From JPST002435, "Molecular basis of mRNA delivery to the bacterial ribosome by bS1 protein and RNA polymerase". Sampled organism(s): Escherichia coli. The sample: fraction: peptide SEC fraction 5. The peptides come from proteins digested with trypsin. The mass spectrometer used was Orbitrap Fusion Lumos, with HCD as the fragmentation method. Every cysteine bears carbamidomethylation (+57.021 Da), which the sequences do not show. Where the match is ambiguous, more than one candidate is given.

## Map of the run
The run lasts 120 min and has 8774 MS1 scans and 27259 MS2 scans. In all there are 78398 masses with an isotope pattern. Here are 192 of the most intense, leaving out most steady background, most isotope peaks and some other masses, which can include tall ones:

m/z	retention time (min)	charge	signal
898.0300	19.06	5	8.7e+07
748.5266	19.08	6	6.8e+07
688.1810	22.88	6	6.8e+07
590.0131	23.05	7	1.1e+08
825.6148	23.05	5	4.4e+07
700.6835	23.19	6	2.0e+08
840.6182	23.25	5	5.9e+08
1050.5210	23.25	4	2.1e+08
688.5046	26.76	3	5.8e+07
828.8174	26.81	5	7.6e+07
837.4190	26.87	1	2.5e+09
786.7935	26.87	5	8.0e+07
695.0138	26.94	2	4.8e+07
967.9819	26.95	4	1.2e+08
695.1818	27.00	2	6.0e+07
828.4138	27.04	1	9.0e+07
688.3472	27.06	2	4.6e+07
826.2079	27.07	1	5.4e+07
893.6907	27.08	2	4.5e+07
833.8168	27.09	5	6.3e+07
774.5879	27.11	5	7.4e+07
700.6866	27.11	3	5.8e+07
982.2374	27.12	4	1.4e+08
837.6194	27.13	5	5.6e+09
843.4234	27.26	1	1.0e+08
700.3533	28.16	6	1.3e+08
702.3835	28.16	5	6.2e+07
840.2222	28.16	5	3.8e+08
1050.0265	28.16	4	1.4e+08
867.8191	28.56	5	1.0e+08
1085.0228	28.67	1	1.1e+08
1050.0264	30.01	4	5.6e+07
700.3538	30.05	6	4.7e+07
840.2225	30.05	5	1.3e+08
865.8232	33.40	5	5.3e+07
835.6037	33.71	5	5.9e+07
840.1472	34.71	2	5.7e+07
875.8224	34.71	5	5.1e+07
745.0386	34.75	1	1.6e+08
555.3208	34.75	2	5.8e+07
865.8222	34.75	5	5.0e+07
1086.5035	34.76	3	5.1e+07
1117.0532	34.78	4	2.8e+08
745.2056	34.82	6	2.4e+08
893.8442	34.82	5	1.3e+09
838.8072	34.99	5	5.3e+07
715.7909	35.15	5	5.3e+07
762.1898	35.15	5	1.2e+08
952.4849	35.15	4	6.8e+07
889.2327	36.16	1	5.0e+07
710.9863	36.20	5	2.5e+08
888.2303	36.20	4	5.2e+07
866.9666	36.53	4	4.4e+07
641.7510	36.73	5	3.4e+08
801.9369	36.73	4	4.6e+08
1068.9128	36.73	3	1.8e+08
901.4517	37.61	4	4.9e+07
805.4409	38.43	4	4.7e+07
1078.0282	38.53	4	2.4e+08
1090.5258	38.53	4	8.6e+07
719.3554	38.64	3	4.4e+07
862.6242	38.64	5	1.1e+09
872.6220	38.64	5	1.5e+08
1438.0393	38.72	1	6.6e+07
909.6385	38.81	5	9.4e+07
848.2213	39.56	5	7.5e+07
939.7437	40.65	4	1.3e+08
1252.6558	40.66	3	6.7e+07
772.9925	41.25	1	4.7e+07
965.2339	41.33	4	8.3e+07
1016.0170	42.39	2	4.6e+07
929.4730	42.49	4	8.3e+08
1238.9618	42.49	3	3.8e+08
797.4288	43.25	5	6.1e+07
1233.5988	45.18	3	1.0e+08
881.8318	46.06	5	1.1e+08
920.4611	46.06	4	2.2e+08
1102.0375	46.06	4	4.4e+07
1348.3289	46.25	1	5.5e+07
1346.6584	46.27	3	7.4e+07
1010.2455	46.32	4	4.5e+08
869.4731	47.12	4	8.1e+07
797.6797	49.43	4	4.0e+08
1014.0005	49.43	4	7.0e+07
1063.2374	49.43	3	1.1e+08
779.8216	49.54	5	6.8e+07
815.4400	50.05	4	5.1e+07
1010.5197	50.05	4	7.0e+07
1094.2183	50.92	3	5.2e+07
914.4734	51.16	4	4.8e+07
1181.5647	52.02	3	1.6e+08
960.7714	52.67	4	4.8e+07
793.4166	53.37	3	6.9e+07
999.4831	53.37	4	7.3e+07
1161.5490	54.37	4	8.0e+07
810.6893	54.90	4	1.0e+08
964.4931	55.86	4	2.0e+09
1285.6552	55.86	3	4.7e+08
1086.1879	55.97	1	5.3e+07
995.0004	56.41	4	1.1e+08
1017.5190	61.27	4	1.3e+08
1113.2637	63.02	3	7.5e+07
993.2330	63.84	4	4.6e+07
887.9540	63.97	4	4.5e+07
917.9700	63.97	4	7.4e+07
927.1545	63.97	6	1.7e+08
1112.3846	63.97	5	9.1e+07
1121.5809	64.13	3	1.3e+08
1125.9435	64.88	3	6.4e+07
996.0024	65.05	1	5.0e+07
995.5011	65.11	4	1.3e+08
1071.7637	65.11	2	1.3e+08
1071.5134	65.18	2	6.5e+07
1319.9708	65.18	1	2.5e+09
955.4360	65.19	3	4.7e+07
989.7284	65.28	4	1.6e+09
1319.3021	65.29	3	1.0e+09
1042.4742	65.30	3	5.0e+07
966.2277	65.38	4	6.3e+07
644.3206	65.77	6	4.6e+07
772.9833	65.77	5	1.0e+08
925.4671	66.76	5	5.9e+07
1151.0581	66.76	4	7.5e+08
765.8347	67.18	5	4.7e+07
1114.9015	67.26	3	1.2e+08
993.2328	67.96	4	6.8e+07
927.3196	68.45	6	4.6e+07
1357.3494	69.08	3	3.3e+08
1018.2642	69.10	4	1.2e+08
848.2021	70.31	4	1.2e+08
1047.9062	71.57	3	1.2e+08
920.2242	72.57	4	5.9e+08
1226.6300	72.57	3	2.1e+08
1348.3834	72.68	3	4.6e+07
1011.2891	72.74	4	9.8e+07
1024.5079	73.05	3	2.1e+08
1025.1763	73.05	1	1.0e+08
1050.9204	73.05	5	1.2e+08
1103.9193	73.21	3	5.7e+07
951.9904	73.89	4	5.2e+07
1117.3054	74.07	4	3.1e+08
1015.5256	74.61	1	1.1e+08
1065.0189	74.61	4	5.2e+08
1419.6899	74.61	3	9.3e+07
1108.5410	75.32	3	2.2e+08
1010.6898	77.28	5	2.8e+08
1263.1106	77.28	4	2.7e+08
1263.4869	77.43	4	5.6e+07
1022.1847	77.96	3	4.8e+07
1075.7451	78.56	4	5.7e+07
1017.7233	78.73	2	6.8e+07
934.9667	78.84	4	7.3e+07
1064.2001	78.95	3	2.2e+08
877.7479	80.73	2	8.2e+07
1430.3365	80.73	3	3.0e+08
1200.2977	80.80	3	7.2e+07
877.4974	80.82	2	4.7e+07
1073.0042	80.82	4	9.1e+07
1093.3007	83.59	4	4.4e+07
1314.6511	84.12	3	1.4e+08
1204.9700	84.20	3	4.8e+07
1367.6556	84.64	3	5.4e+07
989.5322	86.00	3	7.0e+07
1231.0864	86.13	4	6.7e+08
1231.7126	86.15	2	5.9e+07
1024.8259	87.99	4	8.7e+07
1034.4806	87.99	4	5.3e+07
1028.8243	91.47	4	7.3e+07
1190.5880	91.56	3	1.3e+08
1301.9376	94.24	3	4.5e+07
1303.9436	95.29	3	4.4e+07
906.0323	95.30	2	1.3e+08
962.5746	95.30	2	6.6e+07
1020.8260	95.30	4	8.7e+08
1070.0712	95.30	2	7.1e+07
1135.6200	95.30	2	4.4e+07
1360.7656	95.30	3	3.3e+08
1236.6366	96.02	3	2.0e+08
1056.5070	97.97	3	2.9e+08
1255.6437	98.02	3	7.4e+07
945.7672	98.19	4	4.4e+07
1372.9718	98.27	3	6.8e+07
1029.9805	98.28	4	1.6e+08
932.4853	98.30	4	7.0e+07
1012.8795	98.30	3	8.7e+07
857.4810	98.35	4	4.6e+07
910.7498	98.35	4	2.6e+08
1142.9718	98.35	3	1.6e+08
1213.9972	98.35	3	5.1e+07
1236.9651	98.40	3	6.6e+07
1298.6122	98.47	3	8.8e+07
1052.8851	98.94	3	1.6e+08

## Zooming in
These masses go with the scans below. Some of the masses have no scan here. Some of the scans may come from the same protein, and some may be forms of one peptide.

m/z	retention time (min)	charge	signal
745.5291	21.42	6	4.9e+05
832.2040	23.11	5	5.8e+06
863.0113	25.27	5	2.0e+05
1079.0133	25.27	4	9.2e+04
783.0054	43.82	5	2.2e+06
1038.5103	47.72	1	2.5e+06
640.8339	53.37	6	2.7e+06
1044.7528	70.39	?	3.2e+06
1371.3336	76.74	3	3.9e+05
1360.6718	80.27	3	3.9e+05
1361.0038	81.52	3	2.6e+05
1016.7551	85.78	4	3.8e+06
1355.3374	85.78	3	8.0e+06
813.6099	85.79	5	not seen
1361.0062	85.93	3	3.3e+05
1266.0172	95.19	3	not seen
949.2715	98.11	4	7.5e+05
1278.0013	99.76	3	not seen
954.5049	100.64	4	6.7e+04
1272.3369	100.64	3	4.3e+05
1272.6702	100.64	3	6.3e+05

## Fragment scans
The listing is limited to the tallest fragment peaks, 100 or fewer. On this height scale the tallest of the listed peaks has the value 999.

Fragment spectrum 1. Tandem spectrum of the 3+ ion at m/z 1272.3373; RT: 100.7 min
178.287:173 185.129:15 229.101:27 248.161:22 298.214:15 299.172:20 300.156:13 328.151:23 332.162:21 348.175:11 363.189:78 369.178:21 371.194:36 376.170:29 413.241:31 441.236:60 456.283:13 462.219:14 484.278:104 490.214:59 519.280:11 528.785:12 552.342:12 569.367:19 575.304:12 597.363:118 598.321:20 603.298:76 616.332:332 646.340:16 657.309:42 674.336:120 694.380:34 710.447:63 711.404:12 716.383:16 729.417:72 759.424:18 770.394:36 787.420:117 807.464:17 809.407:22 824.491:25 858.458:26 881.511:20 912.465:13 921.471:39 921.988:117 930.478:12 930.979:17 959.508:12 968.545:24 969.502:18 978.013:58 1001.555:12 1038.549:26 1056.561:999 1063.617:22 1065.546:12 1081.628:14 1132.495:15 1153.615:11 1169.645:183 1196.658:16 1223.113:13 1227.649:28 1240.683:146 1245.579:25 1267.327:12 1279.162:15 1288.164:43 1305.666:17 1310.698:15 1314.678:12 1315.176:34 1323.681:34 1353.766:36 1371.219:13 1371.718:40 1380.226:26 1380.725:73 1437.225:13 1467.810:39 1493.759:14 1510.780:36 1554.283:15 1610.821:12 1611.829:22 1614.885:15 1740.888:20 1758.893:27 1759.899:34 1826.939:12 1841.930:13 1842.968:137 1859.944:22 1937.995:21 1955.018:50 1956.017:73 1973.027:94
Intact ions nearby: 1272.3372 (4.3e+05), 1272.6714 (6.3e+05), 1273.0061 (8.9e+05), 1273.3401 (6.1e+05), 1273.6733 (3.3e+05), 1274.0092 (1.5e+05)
Matches:
  AIIDAILNGSLDNAETFTLPMFNLAIPTELPGVDTK | 99%
Annotation:
b2 185.129
int(PM) 229.101
y2 248.161
b3 298.214
int(NLA) 299.172
y6-NH3²⁺ 300.156
int(PTE) 328.151
y3 363.189
int(PGVD) 369.178
int(PMF) 376.170
b4 413.241
int(IPTE) 441.236
a5 456.283
b5 484.278
int(PMFN) 490.214
y5 519.280
y10²⁺ 528.785
a6 569.367
b6 597.363
y6-H2O 598.321
int(PMFNL) 603.298
y6 616.332
int(PMFNLA) 674.336
b7 710.447
y7-H2O 711.404
y7 729.417
b8-NH3 807.464
b8 824.491
y8 858.458
b9 881.511
y17²⁺ 921.988
y9 959.508
b10 968.545
y10-H2O 1038.549
y10 1056.561
b11-H2O 1063.617
b11 1081.628
y11 1169.645
b12 1196.658
y12 1240.683
b13 1310.698
y13 1353.766
y14 1467.810
b15-NH3 1493.759
b15 1510.780
b16 1611.829
y15 1614.885
b17-H2O 1740.888
b17 1758.893
b17 iso1 1759.899
b18-H2O 1841.930
y17 1842.968
b18 1859.944
b19-H2O 1955.018
b19-H2O iso1 1956.017
b19 1973.027

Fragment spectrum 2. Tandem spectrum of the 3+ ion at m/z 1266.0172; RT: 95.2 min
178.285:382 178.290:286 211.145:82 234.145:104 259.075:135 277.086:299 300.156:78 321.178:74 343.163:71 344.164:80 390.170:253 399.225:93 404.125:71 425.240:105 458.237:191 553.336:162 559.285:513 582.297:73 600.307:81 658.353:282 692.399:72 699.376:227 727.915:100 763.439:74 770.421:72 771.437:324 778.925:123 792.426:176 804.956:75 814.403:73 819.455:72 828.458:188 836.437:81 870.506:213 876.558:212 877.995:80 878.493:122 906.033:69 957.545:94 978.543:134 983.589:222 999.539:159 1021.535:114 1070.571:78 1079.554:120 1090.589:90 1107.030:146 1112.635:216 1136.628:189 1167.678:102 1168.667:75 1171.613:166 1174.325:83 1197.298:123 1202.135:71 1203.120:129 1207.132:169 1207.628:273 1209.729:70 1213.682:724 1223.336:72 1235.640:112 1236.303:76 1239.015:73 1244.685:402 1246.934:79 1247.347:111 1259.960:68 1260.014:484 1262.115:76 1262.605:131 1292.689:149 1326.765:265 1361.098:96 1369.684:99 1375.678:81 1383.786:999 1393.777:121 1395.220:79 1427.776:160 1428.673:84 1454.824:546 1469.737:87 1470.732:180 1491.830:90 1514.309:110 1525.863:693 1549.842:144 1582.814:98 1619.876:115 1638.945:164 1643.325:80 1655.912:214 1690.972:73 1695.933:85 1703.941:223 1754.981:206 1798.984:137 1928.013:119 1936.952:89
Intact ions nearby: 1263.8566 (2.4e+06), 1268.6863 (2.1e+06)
Matches:
  EM(ox)LPLVDKPLIQYVVNECIAAGITEIVLVTHSSK | 99%
Annotation:
int(LP) 211.145
y2 234.145
b2-H2O 259.075
b2 277.086
y3 321.178
int(VNE) 343.163
b3 390.170
int(NEC) 404.125
int(PLVD) 425.240
y4 458.237
int(PLVDK) 553.336
y5 559.285
b5-H2O 582.297
b5 600.307
y6 658.353
y13²⁺ 692.399
b6 699.376
y14²⁺ 727.915
y15²⁺ 763.439
y7 771.437
b13²⁺ 778.925
b7 814.403
b14-H2O²⁺ 819.455
b14²⁺ 828.458
y8 870.506
b15²⁺ 877.995
b15²⁺ iso1 878.493
y9 983.589
b17²⁺ 999.539
y19²⁺ 1021.535
b18²⁺ 1079.554
y10 1112.635
b20²⁺ 1171.613
y22²⁺ 1202.135
b21²⁺ 1207.132
b21²⁺ iso1 1207.628
y11 1213.682
b22²⁺ 1235.640
precursor-CH4SO³⁺ 1244.685
precursor-H2O³⁺ 1260.014
y12 1326.765
y13 1383.786
b12 1393.777
y26²⁺ 1427.776
y14 1454.824
y27²⁺ 1491.830
y15 1525.863
y16 1638.945
b14 1655.912
b15-CH4SO 1690.972
y31²⁺ 1703.941
b15 1754.981
y17 1798.984
y18 1928.013

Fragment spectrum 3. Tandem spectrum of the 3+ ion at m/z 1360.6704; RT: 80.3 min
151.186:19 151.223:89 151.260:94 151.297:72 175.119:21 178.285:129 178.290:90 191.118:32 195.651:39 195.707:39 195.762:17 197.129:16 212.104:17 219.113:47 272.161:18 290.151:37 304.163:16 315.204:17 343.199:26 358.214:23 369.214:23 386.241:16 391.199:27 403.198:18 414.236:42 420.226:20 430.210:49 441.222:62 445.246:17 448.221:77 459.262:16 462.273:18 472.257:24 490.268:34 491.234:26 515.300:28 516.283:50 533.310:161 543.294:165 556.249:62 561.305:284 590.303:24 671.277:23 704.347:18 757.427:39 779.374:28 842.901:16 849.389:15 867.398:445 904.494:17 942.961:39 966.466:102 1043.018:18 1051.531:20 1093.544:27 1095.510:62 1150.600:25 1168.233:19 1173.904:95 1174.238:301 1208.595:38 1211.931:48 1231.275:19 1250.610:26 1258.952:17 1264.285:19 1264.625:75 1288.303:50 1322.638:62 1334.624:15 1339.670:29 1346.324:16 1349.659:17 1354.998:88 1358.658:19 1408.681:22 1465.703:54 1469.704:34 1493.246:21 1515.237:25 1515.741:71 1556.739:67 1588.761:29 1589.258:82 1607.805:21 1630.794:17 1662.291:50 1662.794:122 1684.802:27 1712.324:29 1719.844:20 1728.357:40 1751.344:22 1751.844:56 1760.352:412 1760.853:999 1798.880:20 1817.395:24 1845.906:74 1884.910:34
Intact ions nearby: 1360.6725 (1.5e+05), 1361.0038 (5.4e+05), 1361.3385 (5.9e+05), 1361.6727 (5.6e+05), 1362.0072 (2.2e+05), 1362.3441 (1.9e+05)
Matches:
  AFATGLPVFM(ox)VNTNTWQTSLSLQSFNLEVPVDDHER | 99%
Annotation:
y1 175.119
a2 191.118
int(PV) 197.129
b2 219.113
int(TGL) 272.161
b3 290.151
y2 304.163
int(ATGL) 343.199
int(TGLP) 369.214
b4 391.199
a5 420.226
b5-H2O 430.210
y3 441.222
b5 448.221
int(PVFM(ox)) 491.234
a6 533.310
b6-H2O 543.294
y4 556.249
b6 561.305
int(PVFM(ox)V) 590.303
y5 671.277
int(PVFM(ox)VN) 704.347
b8 757.427
y14²⁺ 842.901
y7-H2O 849.389
y7 867.398
b9 904.494
y16²⁺ 942.961
y8 966.466
y18²⁺ 1043.018
b10 1051.531
y19²⁺ 1093.544
y9 1095.510
b11 1150.600
y10 1208.595
y21²⁺ 1250.610
y33³⁺ 1264.285
y33³⁺ iso1 1264.625
y11 1322.638
precursor-NH3³⁺ 1354.998
y24²⁺ 1408.681
y25²⁺ 1465.703
y12 1469.704
y26²⁺ 1515.237
y26²⁺ iso1 1515.741
y13 1556.739
y27²⁺ 1588.761
y27²⁺ iso1 1589.258
y28²⁺ 1662.291
y28²⁺ iso1 1662.794
y14 1684.802
y30-CH4SO²⁺ 1728.357
y30-H2O²⁺ 1751.344
y30-NH3²⁺ 1751.844
y30²⁺ 1760.352
y30²⁺ iso1 1760.853
y16 1884.910

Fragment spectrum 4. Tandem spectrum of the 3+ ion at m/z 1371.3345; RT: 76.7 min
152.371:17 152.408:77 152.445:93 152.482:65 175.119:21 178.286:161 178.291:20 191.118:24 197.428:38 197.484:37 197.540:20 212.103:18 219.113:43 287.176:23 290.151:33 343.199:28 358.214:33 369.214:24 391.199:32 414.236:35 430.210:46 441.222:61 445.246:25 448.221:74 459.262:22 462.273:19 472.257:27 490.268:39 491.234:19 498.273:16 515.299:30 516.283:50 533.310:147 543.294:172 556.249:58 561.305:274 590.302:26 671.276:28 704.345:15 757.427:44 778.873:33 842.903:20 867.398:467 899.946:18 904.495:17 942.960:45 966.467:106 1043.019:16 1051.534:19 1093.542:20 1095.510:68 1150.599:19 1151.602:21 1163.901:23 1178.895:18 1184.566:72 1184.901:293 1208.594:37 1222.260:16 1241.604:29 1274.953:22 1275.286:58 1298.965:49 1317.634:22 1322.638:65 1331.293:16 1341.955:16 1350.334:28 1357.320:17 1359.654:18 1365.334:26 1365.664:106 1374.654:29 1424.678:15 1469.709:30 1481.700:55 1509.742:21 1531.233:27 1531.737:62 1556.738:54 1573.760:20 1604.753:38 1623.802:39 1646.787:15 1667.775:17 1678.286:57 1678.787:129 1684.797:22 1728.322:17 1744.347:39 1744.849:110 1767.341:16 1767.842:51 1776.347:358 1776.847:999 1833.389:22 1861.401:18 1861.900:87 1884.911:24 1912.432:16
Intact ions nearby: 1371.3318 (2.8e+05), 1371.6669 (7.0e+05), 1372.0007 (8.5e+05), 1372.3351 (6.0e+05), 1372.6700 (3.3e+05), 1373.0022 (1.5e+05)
Compared with scan 3, this peptide measures about 31.99 Da heavier. The peaks in common include scan 3's y12, y13, y14, y14²⁺, y16, y16²⁺, y18²⁺ and y19²⁺. Moved by the same mass, divided by the ion's charge: that scan's y24²⁺ to 1424.678, y25²⁺ to 1481.700, y26²⁺ to 1531.233, y27²⁺ to 1604.753, y28²⁺ to 1678.286.
Matches:
  AFATGLPVFM(ox)VNTNTW(diox)QTSLSLQSFNLEVPVDDHER | 80%
Annotation:
y1 175.119
a2 191.118
b2 219.113
b3 290.151
int(ATGL) 343.199
int(TGLP) 369.214
b4 391.199
b5-H2O 430.210
y3 441.222
b5 448.221
int(PVFM(ox)) 491.234
a6 533.310
b6-H2O 543.294
y4 556.249
b6 561.305
int(PVFM(ox)V) 590.302
y5 671.276
int(PVFM(ox)VN) 704.345
b8 757.427
y13²⁺ 778.873
y14²⁺ 842.903
y7 867.398
b9 904.495
y16²⁺ 942.960
y8 966.467
y18²⁺ 1043.019
b10 1051.534
y19²⁺ 1093.542
y9 1095.510
b11 1150.599
b11 iso1 1151.602
y10 1208.594
y33³⁺ 1274.953
y33³⁺ iso1 1275.286
y11 1322.638
precursor-H2O³⁺ 1365.334
precursor-H2O³⁺ iso1 1365.664
y24²⁺ 1424.678
y12 1469.709
y25²⁺ 1481.700
y26²⁺ 1531.233
y26²⁺ iso1 1531.737
y13 1556.738
y27²⁺ 1604.753
y14-NH3 1667.775
y28²⁺ 1678.286
y28²⁺ iso1 1678.787
y14 1684.797
y30-CH4SO²⁺ 1744.347
y30-CH4SO²⁺ iso1 1744.849
y30-H2O²⁺ 1767.341
y30-NH3²⁺ 1767.842
y30²⁺ 1776.347
y30²⁺ iso1 1776.847
y32²⁺ 1861.401
y16 1884.911

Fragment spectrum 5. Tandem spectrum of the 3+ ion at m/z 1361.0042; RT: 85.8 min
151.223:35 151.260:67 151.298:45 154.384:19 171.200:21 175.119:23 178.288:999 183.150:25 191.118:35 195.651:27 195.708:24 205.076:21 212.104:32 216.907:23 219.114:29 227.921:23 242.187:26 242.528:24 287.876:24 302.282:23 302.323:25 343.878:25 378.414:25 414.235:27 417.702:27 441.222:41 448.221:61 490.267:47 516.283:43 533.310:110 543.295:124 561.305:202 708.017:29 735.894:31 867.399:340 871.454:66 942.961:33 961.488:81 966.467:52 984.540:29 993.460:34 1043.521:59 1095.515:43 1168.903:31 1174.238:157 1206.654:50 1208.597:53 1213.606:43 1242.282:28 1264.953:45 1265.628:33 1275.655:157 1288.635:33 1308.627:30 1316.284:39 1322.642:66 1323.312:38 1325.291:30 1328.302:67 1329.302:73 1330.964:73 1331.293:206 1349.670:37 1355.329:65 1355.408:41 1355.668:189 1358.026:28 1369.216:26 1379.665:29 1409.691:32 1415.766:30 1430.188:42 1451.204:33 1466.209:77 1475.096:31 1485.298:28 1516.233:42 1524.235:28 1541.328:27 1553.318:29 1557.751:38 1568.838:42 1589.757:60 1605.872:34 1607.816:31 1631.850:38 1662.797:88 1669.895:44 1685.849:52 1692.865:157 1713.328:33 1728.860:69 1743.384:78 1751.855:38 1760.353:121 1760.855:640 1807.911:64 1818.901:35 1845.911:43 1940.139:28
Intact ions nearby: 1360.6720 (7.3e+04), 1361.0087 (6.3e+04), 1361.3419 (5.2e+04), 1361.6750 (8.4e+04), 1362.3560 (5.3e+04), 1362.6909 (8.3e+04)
Compared with scan 3, this peptide measures about 1.00 Da heavier. Shared peaks include that scan's y1, y3, y7, y8, y9, y10, y11 and y16²⁺. Shifted by that mass, divided by the ion's charge: that scan's y25²⁺ to 1466.209, y28²⁺ to 1662.797, y30²⁺ to 1760.855.
Matches:
  AFATGLPVFM(ox)VN(deam)TNTWQTSLSLQSFNLEVPVDDHER | 65%
  AFATGLPVFM(ox)VNTN(deam)TWQTSLSLQSFNLEVPVDDHER | 10%
The doubt is over which residue is modified.
Annotation, assuming the first:
y1 175.119
a2 191.118
b2 219.114
y3 441.222
b5 448.221
a6 533.310
b6-H2O 543.295
b6 561.305
y7 867.399
y16²⁺ 942.961
y8 966.467
y9 1095.515
y10 1208.597
b12 1265.628
y11 1322.642
precursor-NH3³⁺ 1355.329
precursor-NH3³⁺ iso1 1355.668
y25²⁺ 1466.209
y28²⁺ 1662.797
y30-H2O²⁺ 1751.855
y30²⁺ 1760.855
y32²⁺ 1845.911

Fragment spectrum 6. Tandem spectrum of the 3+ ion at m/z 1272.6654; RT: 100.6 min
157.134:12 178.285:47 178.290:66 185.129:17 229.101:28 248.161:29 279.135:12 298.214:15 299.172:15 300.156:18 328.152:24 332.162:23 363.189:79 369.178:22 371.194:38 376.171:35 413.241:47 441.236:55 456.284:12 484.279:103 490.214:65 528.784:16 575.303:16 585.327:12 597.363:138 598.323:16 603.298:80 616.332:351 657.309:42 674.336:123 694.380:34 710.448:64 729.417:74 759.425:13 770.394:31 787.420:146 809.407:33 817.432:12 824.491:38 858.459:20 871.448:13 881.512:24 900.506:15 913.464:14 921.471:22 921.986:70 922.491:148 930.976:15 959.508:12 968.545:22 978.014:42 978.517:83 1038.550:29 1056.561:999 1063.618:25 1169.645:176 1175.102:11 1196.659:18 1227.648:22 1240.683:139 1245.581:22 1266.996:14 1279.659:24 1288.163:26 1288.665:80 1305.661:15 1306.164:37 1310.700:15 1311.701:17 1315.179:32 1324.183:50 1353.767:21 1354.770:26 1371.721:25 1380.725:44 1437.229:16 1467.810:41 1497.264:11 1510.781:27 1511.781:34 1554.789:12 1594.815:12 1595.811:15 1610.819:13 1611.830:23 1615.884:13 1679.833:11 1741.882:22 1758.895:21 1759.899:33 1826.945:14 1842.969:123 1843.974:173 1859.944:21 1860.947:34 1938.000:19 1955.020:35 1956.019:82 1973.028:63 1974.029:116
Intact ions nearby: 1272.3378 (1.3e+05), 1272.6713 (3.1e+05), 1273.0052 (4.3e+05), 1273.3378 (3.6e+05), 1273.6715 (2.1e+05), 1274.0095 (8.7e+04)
Matches:
  AIIDAILNGSLDNAETFTLPMFNLAIPTELPGVDTK with an M+1 precursor | 35%
  AIIDAILNGSLDNAETFTLPMFN(deam)LAIPTELPGVDTK | 15%
Annotation, assuming the first:
a2 157.134
b2 185.129
int(PM) 229.101
y2 248.161
b3 298.214
int(NLA) 299.172
y6-NH3²⁺ 300.156
int(PTE) 328.152
y3 363.189
int(PGVD) 369.178
int(PMF) 376.171
b4 413.241
int(IPTE) 441.236
a5 456.284
b5 484.279
int(PMFN) 490.214
y10²⁺ 528.784
y11²⁺ 585.327
b6 597.363
y6-H2O 598.323
int(PMFNL) 603.298
y6 616.332
int(PMFNLA) 674.336
b7 710.448
y7 729.417
b8 824.491
y8 858.459
b9 881.512
y17²⁺ 921.986
y17²⁺ iso1 922.491
y9 959.508
b10 968.545
y10-H2O 1038.550
y10 1056.561
b11-H2O 1063.618
y11 1169.645
b12 1196.659
y12 1240.683
b13 1310.700
b13 iso1 1311.701
y13 1353.767
y13 iso1 1354.770
y14 1467.810
b15 1510.781
b15 iso1 1511.781
b16-NH3 1594.815
b16-NH3 iso1 1595.811
b16 1611.830
b17-NH3 1741.882
b17 1758.895
b17 iso1 1759.899
y17 1842.969
y17 iso1 1843.974
b18 1859.944
b18 iso1 1860.947
b19-H2O 1955.020
b19-H2O iso1 1956.019
b19 1973.028
b19 iso1 1974.029

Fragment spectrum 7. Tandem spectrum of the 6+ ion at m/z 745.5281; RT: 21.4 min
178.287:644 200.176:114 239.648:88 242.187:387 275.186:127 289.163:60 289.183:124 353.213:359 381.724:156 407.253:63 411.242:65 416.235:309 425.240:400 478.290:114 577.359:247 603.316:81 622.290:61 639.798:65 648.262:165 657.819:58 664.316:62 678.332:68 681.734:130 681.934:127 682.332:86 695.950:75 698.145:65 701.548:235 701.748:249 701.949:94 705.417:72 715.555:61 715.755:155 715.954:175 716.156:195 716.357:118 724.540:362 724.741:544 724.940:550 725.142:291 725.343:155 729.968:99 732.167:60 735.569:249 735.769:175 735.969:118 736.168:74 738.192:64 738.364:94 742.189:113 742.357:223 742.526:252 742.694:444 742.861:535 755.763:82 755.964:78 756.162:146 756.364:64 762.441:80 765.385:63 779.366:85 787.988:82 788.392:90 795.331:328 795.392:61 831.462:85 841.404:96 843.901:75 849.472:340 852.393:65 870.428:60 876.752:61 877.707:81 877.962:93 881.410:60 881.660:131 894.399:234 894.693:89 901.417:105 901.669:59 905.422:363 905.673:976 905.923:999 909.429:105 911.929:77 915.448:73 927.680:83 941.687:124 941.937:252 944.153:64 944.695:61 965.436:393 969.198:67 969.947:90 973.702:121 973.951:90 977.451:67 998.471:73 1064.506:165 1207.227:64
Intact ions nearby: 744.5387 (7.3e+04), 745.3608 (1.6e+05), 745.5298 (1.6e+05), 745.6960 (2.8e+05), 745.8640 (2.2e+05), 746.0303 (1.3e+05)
Matches:
  RIHAVQGSPCVETCQHALDQLIMHSQPTHAVAVFDDENR with an M+1 precursor | 85%
Annotation:
b4²⁺ 239.648
y2 289.163
b5²⁺ 289.183
b6²⁺ 353.213
b7²⁺ 381.724
b3 407.253
b8-H2O²⁺ 416.235
b8²⁺ 425.240
b4 478.290
b5 577.359
b11²⁺ 603.316
y5 648.262
b18³⁺ 682.332
b6 705.417
precursor-H2O⁶⁺ 742.357
precursor-NH3⁶⁺ 742.526
precursor-NH3⁶⁺ iso1 742.694
precursor-NH3⁶⁺ iso2 742.861
b7 762.441
y6 795.331
b8-H2O 831.462
b8 849.472
y7 894.399
y16²⁺ 911.929
y24³⁺ 915.448
y8 965.436
y17²⁺ 977.451
y9 1064.506

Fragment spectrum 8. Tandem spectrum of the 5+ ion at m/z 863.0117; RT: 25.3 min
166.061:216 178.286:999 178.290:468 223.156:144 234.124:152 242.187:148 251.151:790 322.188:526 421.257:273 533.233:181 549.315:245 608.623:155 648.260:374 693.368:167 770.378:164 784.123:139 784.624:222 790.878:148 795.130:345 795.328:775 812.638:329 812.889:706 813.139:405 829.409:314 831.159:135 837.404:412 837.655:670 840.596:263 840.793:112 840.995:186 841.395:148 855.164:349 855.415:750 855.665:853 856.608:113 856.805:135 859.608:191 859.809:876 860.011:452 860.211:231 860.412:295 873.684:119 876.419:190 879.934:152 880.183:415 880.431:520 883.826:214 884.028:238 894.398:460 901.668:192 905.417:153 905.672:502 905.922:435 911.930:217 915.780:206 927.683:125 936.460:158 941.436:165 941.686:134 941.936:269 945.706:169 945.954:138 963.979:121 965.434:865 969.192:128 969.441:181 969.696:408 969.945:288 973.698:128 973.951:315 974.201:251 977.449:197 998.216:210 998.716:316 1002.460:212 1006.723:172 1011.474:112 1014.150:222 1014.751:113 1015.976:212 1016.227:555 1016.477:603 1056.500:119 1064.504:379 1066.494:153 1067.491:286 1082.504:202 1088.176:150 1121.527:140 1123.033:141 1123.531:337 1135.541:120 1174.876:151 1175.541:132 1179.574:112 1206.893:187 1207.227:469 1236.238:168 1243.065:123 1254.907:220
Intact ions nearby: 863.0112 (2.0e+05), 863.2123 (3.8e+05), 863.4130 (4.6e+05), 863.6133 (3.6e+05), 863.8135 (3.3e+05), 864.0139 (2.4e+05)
Matches:
  IHAVQGSPCVETCQHALDQLIMHSQPTHAVAVFDDENR | 98%
Annotation:
a2 223.156
b2 251.151
b3 322.188
b4 421.257
y4 533.233
b5 549.315
y5 648.260
b7 693.368
y14-H2O²⁺ 790.878
y6 795.328
precursor-NH3⁵⁺ 859.608
precursor-NH3⁵⁺ iso1 859.809
precursor-NH3⁵⁺ iso2 860.011
precursor-NH3⁵⁺ iso3 860.211
y7 894.398
y16²⁺ 911.930
y8 965.434
y17²⁺ 977.449
b18²⁺ 1002.460
y26³⁺ 1011.474
y9 1064.504
b19²⁺ 1066.494
y28³⁺ 1088.176
b20²⁺ 1123.033
b20²⁺ iso1 1123.531
y10 1135.541
b21²⁺ 1179.574
y31³⁺ 1206.893
y31³⁺ iso1 1207.227
y33³⁺ 1254.907

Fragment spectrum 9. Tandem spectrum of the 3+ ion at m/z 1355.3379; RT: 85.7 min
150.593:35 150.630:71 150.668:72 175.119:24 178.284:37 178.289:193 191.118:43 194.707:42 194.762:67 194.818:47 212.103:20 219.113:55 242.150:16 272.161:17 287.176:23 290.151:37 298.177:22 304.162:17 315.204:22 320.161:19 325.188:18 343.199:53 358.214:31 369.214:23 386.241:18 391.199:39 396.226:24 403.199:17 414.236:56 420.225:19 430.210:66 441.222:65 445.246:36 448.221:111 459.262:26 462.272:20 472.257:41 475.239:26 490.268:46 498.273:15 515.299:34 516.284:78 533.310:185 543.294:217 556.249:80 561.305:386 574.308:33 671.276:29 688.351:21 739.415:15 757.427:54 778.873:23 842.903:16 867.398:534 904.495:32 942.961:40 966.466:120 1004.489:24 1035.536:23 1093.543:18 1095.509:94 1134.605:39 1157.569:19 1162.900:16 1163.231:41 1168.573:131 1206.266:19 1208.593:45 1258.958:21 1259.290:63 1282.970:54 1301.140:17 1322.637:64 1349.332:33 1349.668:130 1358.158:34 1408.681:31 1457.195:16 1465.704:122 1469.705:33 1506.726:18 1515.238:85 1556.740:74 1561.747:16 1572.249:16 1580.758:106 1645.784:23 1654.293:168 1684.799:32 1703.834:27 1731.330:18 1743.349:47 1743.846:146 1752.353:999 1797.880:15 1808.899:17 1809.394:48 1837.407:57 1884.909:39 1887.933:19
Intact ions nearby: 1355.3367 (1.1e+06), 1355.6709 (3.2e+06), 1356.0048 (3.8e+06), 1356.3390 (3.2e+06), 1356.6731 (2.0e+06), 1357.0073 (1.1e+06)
Compared with scan 3, the neutral mass is about 16.00 Da lighter. Recurring here: scan 3's y14, y14²⁺, y16, y16²⁺, y19²⁺, y24²⁺, y25²⁺ and y26²⁺. Moved by the same mass, divided by the ion's charge: scan 3's b10 to 1035.536, b11 to 1134.605, y27²⁺ to 1580.758, y28²⁺ to 1654.293, y30²⁺ to 1752.353.
Matches:
  AFATGLPVFMVNTNTWQTSLSLQSFNLEVPVDDHER | 99%
Annotation:
y1 175.119
a2 191.118
b2 219.113
int(LQ) 242.150
int(TGL) 272.161
b3 290.151
y2 304.162
int(FAT) 320.161
int(ATGL) 343.199
int(TGLP) 369.214
b4 391.199
a5 420.225
b5-H2O 430.210
y3 441.222
b5 448.221
int(PVFM) 475.239
a6 533.310
b6-H2O 543.294
y4 556.249
b6 561.305
int(PVFMV) 574.308
y5 671.276
int(PVFMVN) 688.351
b8-H2O 739.415
b8 757.427
y13²⁺ 778.873
y14²⁺ 842.903
y7 867.398
b9 904.495
y16²⁺ 942.961
y8 966.466
b10 1035.536
y19²⁺ 1093.543
y9 1095.509
b11 1134.605
y20²⁺ 1157.569
y10 1208.593
y33³⁺ 1258.958
y33³⁺ iso1 1259.290
y22²⁺ 1301.140
y11 1322.637
precursor-H2O³⁺ 1349.332
precursor-H2O³⁺ iso1 1349.668
y23²⁺ 1358.158
y24²⁺ 1408.681
y25-NH3²⁺ 1457.195
y25²⁺ 1465.704
y12 1469.705
y26-NH3²⁺ 1506.726
y26²⁺ 1515.238
y13 1556.740
y27-NH3²⁺ 1572.249
y27²⁺ 1580.758
y28-NH3²⁺ 1645.784
y28²⁺ 1654.293
y14 1684.799
y29²⁺ 1703.834
y30-H2O²⁺ 1743.349
y30-NH3²⁺ 1743.846
y30²⁺ 1752.353
y15 1797.880
y31²⁺ 1808.899
y31²⁺ iso1 1809.394
y32²⁺ 1837.407
y16 1884.909
y33²⁺ 1887.933

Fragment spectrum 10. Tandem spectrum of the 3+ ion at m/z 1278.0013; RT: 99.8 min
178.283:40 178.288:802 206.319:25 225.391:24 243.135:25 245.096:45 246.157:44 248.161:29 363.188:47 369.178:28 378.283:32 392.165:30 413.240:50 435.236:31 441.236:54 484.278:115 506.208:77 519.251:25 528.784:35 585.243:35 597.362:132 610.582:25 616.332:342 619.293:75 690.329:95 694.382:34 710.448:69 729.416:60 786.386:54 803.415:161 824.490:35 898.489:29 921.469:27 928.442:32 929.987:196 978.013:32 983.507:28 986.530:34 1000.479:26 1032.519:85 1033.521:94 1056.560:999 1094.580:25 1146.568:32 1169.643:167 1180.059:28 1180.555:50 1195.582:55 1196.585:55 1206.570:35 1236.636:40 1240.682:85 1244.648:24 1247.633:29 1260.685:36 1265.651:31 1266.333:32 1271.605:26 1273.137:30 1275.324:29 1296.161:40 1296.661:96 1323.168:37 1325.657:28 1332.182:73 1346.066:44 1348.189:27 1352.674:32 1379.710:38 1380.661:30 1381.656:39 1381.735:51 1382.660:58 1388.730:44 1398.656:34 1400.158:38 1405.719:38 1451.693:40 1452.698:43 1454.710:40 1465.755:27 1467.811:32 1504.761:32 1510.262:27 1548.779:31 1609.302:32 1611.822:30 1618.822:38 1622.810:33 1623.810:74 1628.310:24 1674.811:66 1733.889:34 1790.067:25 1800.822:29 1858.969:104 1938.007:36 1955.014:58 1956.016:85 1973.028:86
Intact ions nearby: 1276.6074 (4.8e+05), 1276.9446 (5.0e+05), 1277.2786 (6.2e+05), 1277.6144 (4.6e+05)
Matches:
  AIIDAILNGSLDNAETFTLPM(ox)FNLAIPTELPGVDTK with an M+1 precursor | 90%
Annotation:
int(EL) 243.135
int(PM(ox)) 245.096
y2 248.161
y3 363.188
int(PGVD) 369.178
int(PM(ox)F) 392.165
b4 413.240
int(IPTE) 441.236
b5 484.278
int(PM(ox)FN) 506.208
y10²⁺ 528.784
b6 597.362
y6 616.332
int(PM(ox)FNL) 619.293
int(PM(ox)FNLA) 690.329
b7 710.448
y7 729.416
b8 824.490
y17-NH3²⁺ 921.469
y17²⁺ 929.987
y18-NH3²⁺ 978.013
y18²⁺ 986.530
y10 1056.560
y11 1169.643
y12 1240.682
b14 1381.735
y14 1467.811
y30-NH3²⁺ 1609.302
b16 1611.822
y17 1858.969
b19-H2O 1955.014
b19-NH3 1956.016
b19 1973.028

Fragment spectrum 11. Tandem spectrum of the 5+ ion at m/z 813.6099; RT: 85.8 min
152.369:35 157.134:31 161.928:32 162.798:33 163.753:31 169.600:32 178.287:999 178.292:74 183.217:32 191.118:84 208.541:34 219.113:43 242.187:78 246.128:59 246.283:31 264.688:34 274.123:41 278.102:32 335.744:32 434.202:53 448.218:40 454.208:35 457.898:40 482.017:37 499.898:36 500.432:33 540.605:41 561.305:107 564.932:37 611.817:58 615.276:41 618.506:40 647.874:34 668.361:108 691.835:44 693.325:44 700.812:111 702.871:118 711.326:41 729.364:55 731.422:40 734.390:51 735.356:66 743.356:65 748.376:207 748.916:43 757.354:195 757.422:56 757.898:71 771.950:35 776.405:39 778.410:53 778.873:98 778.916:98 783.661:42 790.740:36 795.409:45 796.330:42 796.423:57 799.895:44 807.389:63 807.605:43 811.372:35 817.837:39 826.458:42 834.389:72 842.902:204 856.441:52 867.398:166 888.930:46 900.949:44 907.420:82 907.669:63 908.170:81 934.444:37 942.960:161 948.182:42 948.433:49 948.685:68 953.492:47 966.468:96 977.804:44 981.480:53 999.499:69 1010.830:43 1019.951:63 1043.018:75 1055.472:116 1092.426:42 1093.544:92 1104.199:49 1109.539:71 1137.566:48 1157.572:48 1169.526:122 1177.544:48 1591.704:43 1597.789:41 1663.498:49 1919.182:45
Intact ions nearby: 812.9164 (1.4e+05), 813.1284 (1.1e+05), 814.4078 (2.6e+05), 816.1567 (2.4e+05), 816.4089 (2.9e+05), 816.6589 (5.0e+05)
The same neutral mass as scan 9, in a different charge state and at about the same time. Recurring here: that scan's b8, y7, y8, y13²⁺, y14²⁺, y16²⁺, y19²⁺ and y20²⁺.
Matches:
  AFATGLPVFMVNTNTWQTSLSLQSFNLEVPVDDHER | 90%
Annotation:
a2 191.118
b2 219.113
y7²⁺ 434.202
b5 448.218
b6 561.305
y19³⁺ 729.364
y12²⁺ 735.356
b8 757.422
y13²⁺ 778.873
y14-NH3²⁺ 834.389
y14²⁺ 842.902
y7 867.398
y16-NH3²⁺ 934.444
y16²⁺ 942.960
y8 966.468
y17²⁺ 999.499
y18²⁺ 1043.018
y19²⁺ 1093.544
y20²⁺ 1157.572

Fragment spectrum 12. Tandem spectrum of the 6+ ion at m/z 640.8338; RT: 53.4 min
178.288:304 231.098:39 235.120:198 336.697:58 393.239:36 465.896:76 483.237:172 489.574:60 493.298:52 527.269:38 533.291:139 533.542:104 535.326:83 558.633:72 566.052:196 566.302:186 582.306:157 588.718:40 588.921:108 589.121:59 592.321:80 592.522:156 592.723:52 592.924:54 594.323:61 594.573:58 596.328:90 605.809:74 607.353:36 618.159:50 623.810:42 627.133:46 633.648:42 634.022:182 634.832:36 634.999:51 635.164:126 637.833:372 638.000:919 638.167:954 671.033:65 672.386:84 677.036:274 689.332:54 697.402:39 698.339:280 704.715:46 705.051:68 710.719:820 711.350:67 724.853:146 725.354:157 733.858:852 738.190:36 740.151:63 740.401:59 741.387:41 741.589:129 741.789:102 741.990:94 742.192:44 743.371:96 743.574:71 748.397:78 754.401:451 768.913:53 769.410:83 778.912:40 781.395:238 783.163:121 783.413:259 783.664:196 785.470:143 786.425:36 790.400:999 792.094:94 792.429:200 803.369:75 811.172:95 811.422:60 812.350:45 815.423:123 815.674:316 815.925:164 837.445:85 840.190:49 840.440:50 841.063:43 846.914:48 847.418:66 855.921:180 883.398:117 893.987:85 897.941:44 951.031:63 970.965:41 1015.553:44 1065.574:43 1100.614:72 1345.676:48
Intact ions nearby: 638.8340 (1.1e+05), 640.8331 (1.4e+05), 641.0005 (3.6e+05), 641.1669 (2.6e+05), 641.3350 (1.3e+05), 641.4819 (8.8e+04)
Matches:
  HPTFVEGDIRNEALMTEILHDHAIDTVIHFAGLK | 99%
Annotation:
int(TE) 231.098
b2 235.120
y6²⁺ 336.697
y7²⁺ 393.239
b12³⁺ 465.896
b4 483.237
b13³⁺ 489.574
y9²⁺ 493.298
b14³⁺ 527.269
y5 535.326
y15³⁺ 558.633
b5 582.306
y16³⁺ 596.328
y11²⁺ 607.353
y17³⁺ 634.022
precursor-H2O⁶⁺ 637.833
precursor-NH3⁶⁺ 638.000
precursor-NH3⁶⁺ iso1 638.167
y6 672.386
y18³⁺ 677.036
b12-H2O²⁺ 689.332
b12²⁺ 698.339
y19³⁺ 710.719
b6 711.350
b13-H2O²⁺ 724.853
b13-H2O²⁺ iso1 725.354
b13²⁺ 733.858
y20³⁺ 754.401
y14²⁺ 768.913
y14²⁺ iso1 769.410
b14-H2O²⁺ 781.395
y7 785.470
b14²⁺ 790.400
y21³⁺ 792.094
y21³⁺ iso1 792.429
y15²⁺ 837.445
b15-H2O²⁺ 846.914
b15-H2O²⁺ iso1 847.418
b15²⁺ 855.921
b8 883.398
y16²⁺ 893.987
b17²⁺ 970.965
y19²⁺ 1065.574
y10 1100.614

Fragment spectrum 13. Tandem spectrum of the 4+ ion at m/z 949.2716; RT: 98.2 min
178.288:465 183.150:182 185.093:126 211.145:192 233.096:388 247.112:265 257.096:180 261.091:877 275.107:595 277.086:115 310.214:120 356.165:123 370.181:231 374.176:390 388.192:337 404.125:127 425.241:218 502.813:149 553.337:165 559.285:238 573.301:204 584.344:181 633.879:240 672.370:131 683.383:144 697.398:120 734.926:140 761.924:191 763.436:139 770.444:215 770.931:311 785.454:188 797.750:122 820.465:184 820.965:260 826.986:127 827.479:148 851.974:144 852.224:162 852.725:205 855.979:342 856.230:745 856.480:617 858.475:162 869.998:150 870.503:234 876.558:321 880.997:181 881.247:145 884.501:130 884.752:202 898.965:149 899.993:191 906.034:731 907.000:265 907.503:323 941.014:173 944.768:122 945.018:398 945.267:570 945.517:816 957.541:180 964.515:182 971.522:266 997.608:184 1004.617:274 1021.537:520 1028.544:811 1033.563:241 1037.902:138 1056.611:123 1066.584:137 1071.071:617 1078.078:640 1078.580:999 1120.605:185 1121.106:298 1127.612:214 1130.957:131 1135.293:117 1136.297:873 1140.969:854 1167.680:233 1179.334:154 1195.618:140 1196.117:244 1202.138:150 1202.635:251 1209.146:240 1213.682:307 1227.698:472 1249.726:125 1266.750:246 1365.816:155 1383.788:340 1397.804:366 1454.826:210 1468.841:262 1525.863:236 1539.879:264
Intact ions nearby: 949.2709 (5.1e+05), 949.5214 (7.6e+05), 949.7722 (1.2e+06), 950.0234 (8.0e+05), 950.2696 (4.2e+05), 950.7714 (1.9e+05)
Matches: unidentified

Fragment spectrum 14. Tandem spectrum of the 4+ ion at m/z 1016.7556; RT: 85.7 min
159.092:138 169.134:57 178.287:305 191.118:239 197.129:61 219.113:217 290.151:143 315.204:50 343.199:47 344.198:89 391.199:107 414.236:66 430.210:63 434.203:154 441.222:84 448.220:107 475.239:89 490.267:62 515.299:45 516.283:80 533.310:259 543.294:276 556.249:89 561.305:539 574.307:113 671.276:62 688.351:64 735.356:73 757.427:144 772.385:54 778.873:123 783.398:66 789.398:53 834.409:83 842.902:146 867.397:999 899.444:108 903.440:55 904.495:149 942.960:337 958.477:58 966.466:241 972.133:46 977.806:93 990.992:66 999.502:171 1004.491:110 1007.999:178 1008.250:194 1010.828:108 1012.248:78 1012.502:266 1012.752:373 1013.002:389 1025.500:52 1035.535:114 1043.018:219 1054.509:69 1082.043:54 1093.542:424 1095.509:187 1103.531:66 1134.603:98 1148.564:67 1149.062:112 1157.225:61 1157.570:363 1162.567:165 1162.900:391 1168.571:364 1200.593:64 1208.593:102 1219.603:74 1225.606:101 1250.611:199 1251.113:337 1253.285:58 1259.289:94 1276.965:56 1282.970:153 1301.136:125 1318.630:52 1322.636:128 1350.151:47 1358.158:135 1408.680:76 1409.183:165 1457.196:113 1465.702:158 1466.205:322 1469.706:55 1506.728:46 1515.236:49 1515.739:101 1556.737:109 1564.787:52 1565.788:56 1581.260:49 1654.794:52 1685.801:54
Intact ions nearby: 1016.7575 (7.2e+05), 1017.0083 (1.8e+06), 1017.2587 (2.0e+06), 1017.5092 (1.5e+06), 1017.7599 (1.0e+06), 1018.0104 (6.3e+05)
The same neutral mass as scan 9, in a different charge state and at about the same time. Recurring here: scan 9's y16²⁺, y19²⁺, y20²⁺, y22²⁺, y23²⁺, y24²⁺, y25²⁺ and y26²⁺.
Matches:
  AFATGLPVFMVNTNTWQTSLSLQSFNLEVPVDDHER | 99%
Annotation:
Imm-W 159.092
int(PV-CO) 169.134
a2 191.118
int(PV) 197.129
b2 219.113
b3 290.151
int(ATGL) 343.199
int(PVF) 344.198
b4 391.199
b5-H2O 430.210
y7²⁺ 434.203
y3 441.222
b5 448.220
int(PVFM) 475.239
a6 533.310
b6-H2O 543.294
y4 556.249
b6 561.305
int(PVFMV) 574.307
y5 671.276
int(PVFMVN) 688.351
y12²⁺ 735.356
b8 757.427
y13²⁺ 778.873
y14²⁺ 842.902
y7 867.397
y15²⁺ 899.444
b9 904.495
y16²⁺ 942.960
y8 966.466
y17-NH3²⁺ 990.992
y17²⁺ 999.502
precursor-H2O⁴⁺ 1012.248
precursor-NH3⁴⁺ 1012.502
precursor-NH3⁴⁺ iso1 1012.752
precursor-NH3⁴⁺ iso2 1013.002
b10 1035.535
y18²⁺ 1043.018
y19²⁺ 1093.542
y9 1095.509
b11 1134.603
y20-H2O²⁺ 1148.564
y20-NH3²⁺ 1149.062
y20²⁺ 1157.570
y30³⁺ 1168.571
y10 1208.593
y21²⁺ 1250.611
y21²⁺ iso1 1251.113
y22²⁺ 1301.136
y11 1322.636
y23²⁺ 1358.158
y24²⁺ 1408.680
y24²⁺ iso1 1409.183
y25-NH3²⁺ 1457.196
y25²⁺ 1465.702
y25²⁺ iso1 1466.205
y12 1469.706
y26-NH3²⁺ 1506.728
y26²⁺ 1515.236
y26²⁺ iso1 1515.739
y13 1556.737
b15 1564.787
b15 iso1 1565.788

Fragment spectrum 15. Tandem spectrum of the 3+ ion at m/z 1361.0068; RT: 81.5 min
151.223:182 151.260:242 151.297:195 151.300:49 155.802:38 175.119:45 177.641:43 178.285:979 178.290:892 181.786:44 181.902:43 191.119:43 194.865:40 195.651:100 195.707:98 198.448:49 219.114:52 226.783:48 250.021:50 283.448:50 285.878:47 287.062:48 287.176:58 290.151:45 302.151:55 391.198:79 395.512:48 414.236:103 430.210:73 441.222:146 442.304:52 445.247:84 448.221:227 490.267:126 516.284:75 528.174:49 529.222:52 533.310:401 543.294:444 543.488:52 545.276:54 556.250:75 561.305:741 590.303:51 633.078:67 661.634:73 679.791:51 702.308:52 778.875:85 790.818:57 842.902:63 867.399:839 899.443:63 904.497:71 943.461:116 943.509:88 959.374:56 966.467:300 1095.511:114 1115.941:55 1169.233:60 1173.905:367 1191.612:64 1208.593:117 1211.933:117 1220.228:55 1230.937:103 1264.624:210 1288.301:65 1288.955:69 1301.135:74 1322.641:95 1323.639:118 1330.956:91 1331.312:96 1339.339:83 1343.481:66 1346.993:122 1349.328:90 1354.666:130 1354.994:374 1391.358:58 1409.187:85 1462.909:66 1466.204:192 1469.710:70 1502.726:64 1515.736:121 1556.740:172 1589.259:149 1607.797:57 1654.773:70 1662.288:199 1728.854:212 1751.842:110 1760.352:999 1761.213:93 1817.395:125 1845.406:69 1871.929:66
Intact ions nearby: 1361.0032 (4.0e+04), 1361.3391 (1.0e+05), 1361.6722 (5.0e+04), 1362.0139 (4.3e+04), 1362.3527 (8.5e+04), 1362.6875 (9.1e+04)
Matches:
  AFATGLPVFM(ox)VNTNTWQTSLSLQSFNLEVPVDDHER with an M+1 precursor | 65%
  AFATGLPVFM(ox)VNTN(deam)TWQTSLSLQSFNLEVPVDDHER | 20%
Deamidation and a 13C precursor both add about 1 Da.
Annotation, assuming the first:
y1 175.119
a2 191.119
b2 219.114
b3 290.151
b4 391.198
b5-H2O 430.210
y3 441.222
b5 448.221
a6 533.310
b6-H2O 543.294
y4 556.250
b6 561.305
int(PVFM(ox)V) 590.303
y13²⁺ 778.875
y14²⁺ 842.902
y7 867.399
y15²⁺ 899.443
b9 904.497
y8 966.467
y9 1095.511
y10 1208.593
y22²⁺ 1301.135
y11 1322.641
y11 iso1 1323.639
precursor-CH4SO³⁺ 1339.339
precursor-H2O³⁺ 1354.666
precursor-NH3³⁺ 1354.994
y12 1469.710
y13 1556.740
y28²⁺ 1662.288
y30-NH3²⁺ 1751.842
y30²⁺ 1760.352
y32²⁺ 1845.406

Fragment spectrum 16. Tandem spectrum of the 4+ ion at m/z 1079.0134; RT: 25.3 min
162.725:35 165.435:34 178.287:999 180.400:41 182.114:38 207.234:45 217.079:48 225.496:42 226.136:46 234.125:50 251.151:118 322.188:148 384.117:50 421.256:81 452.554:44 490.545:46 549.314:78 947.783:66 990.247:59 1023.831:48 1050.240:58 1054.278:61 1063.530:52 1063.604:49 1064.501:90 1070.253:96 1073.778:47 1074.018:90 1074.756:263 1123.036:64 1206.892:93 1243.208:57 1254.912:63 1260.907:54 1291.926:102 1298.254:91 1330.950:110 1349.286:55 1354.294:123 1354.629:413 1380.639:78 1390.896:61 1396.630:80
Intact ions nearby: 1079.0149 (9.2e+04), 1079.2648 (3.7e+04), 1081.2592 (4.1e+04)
Matches:
  IHAVQGSPCVETCQHALDQLIMHSQPTHAVAVFDDENR with an M+2 precursor | 55%
Annotation:
b2 251.151
b3 322.188
b4 421.256
b5 549.314
b25³⁺ 947.783
y37⁴⁺ 1050.240
y9 1064.501
precursor-H2O⁴⁺ 1074.018
b20²⁺ 1123.036
y31³⁺ 1206.892
y33³⁺ 1254.912
y36³⁺ 1354.294
y36³⁺ iso1 1354.629

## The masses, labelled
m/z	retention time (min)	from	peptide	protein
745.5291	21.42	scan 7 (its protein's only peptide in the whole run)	RIHAVQGSPCVETCQHALDQLIMHSQPTHAVAVFDDENR with an M+1 precursor	xni (rests on one peptide)
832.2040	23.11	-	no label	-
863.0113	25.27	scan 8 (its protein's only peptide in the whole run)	IHAVQGSPCVETCQHALDQLIMHSQPTHAVAVFDDENR	xni (rests on one peptide)
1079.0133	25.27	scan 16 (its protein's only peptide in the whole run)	IHAVQGSPCVETCQHALDQLIMHSQPTHAVAVFDDENR with an M+2 precursor (uncertain)	xni, if the peptide is right (rests on one peptide)
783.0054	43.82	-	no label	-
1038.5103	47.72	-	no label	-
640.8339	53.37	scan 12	HPTFVEGDIRNEALMTEILHDHAIDTVIHFAGLK	galE
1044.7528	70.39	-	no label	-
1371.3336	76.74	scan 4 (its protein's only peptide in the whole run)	AFATGLPVFM(ox)VNTNTW(diox)QTSLSLQSFNLEVPVDDHER (uncertain)	pta, if the peptide is right (rests on one peptide)
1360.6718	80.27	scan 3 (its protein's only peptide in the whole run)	AFATGLPVFM(ox)VNTNTWQTSLSLQSFNLEVPVDDHER	pta (rests on one peptide)
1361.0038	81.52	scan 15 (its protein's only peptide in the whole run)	AFATGLPVFM(ox)VNTNTWQTSLSLQSFNLEVPVDDHER with an M+1 precursor (uncertain)	pta (rests on one peptide)
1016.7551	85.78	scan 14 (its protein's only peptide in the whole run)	AFATGLPVFMVNTNTWQTSLSLQSFNLEVPVDDHER	pta (rests on one peptide)
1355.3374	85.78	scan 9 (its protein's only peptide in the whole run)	AFATGLPVFMVNTNTWQTSLSLQSFNLEVPVDDHER	pta (rests on one peptide)
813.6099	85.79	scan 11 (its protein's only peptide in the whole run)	AFATGLPVFMVNTNTWQTSLSLQSFNLEVPVDDHER	pta (rests on one peptide)
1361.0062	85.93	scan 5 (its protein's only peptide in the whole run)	AFATGLPVFM(ox)VN(deam)TNTWQTSLSLQSFNLEVPVDDHER (uncertain)	pta, if the peptide is right (rests on one peptide)
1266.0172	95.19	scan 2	EM(ox)LPLVDKPLIQYVVNECIAAGITEIVLVTHSSK	galU
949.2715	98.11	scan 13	no label	-
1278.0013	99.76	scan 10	AIIDAILNGSLDNAETFTLPM(ox)FNLAIPTELPGVDTK with an M+1 precursor	pckA
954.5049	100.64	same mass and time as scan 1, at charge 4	AIIDAILNGSLDNAETFTLPMFNLAIPTELPGVDTK	pckA
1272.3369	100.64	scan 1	AIIDAILNGSLDNAETFTLPMFNLAIPTELPGVDTK	pckA
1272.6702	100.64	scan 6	AIIDAILNGSLDNAETFTLPMFNLAIPTELPGVDTK with an M+1 precursor (only a guess)	pckA, if the peptide is right

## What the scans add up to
- Scans 7 and 8: 2 peptides of Flap endonuclease Xni (xni, Q8X6R9). These scans cover residues 16-54 of its 251 residues. Scan 16 may belong here too.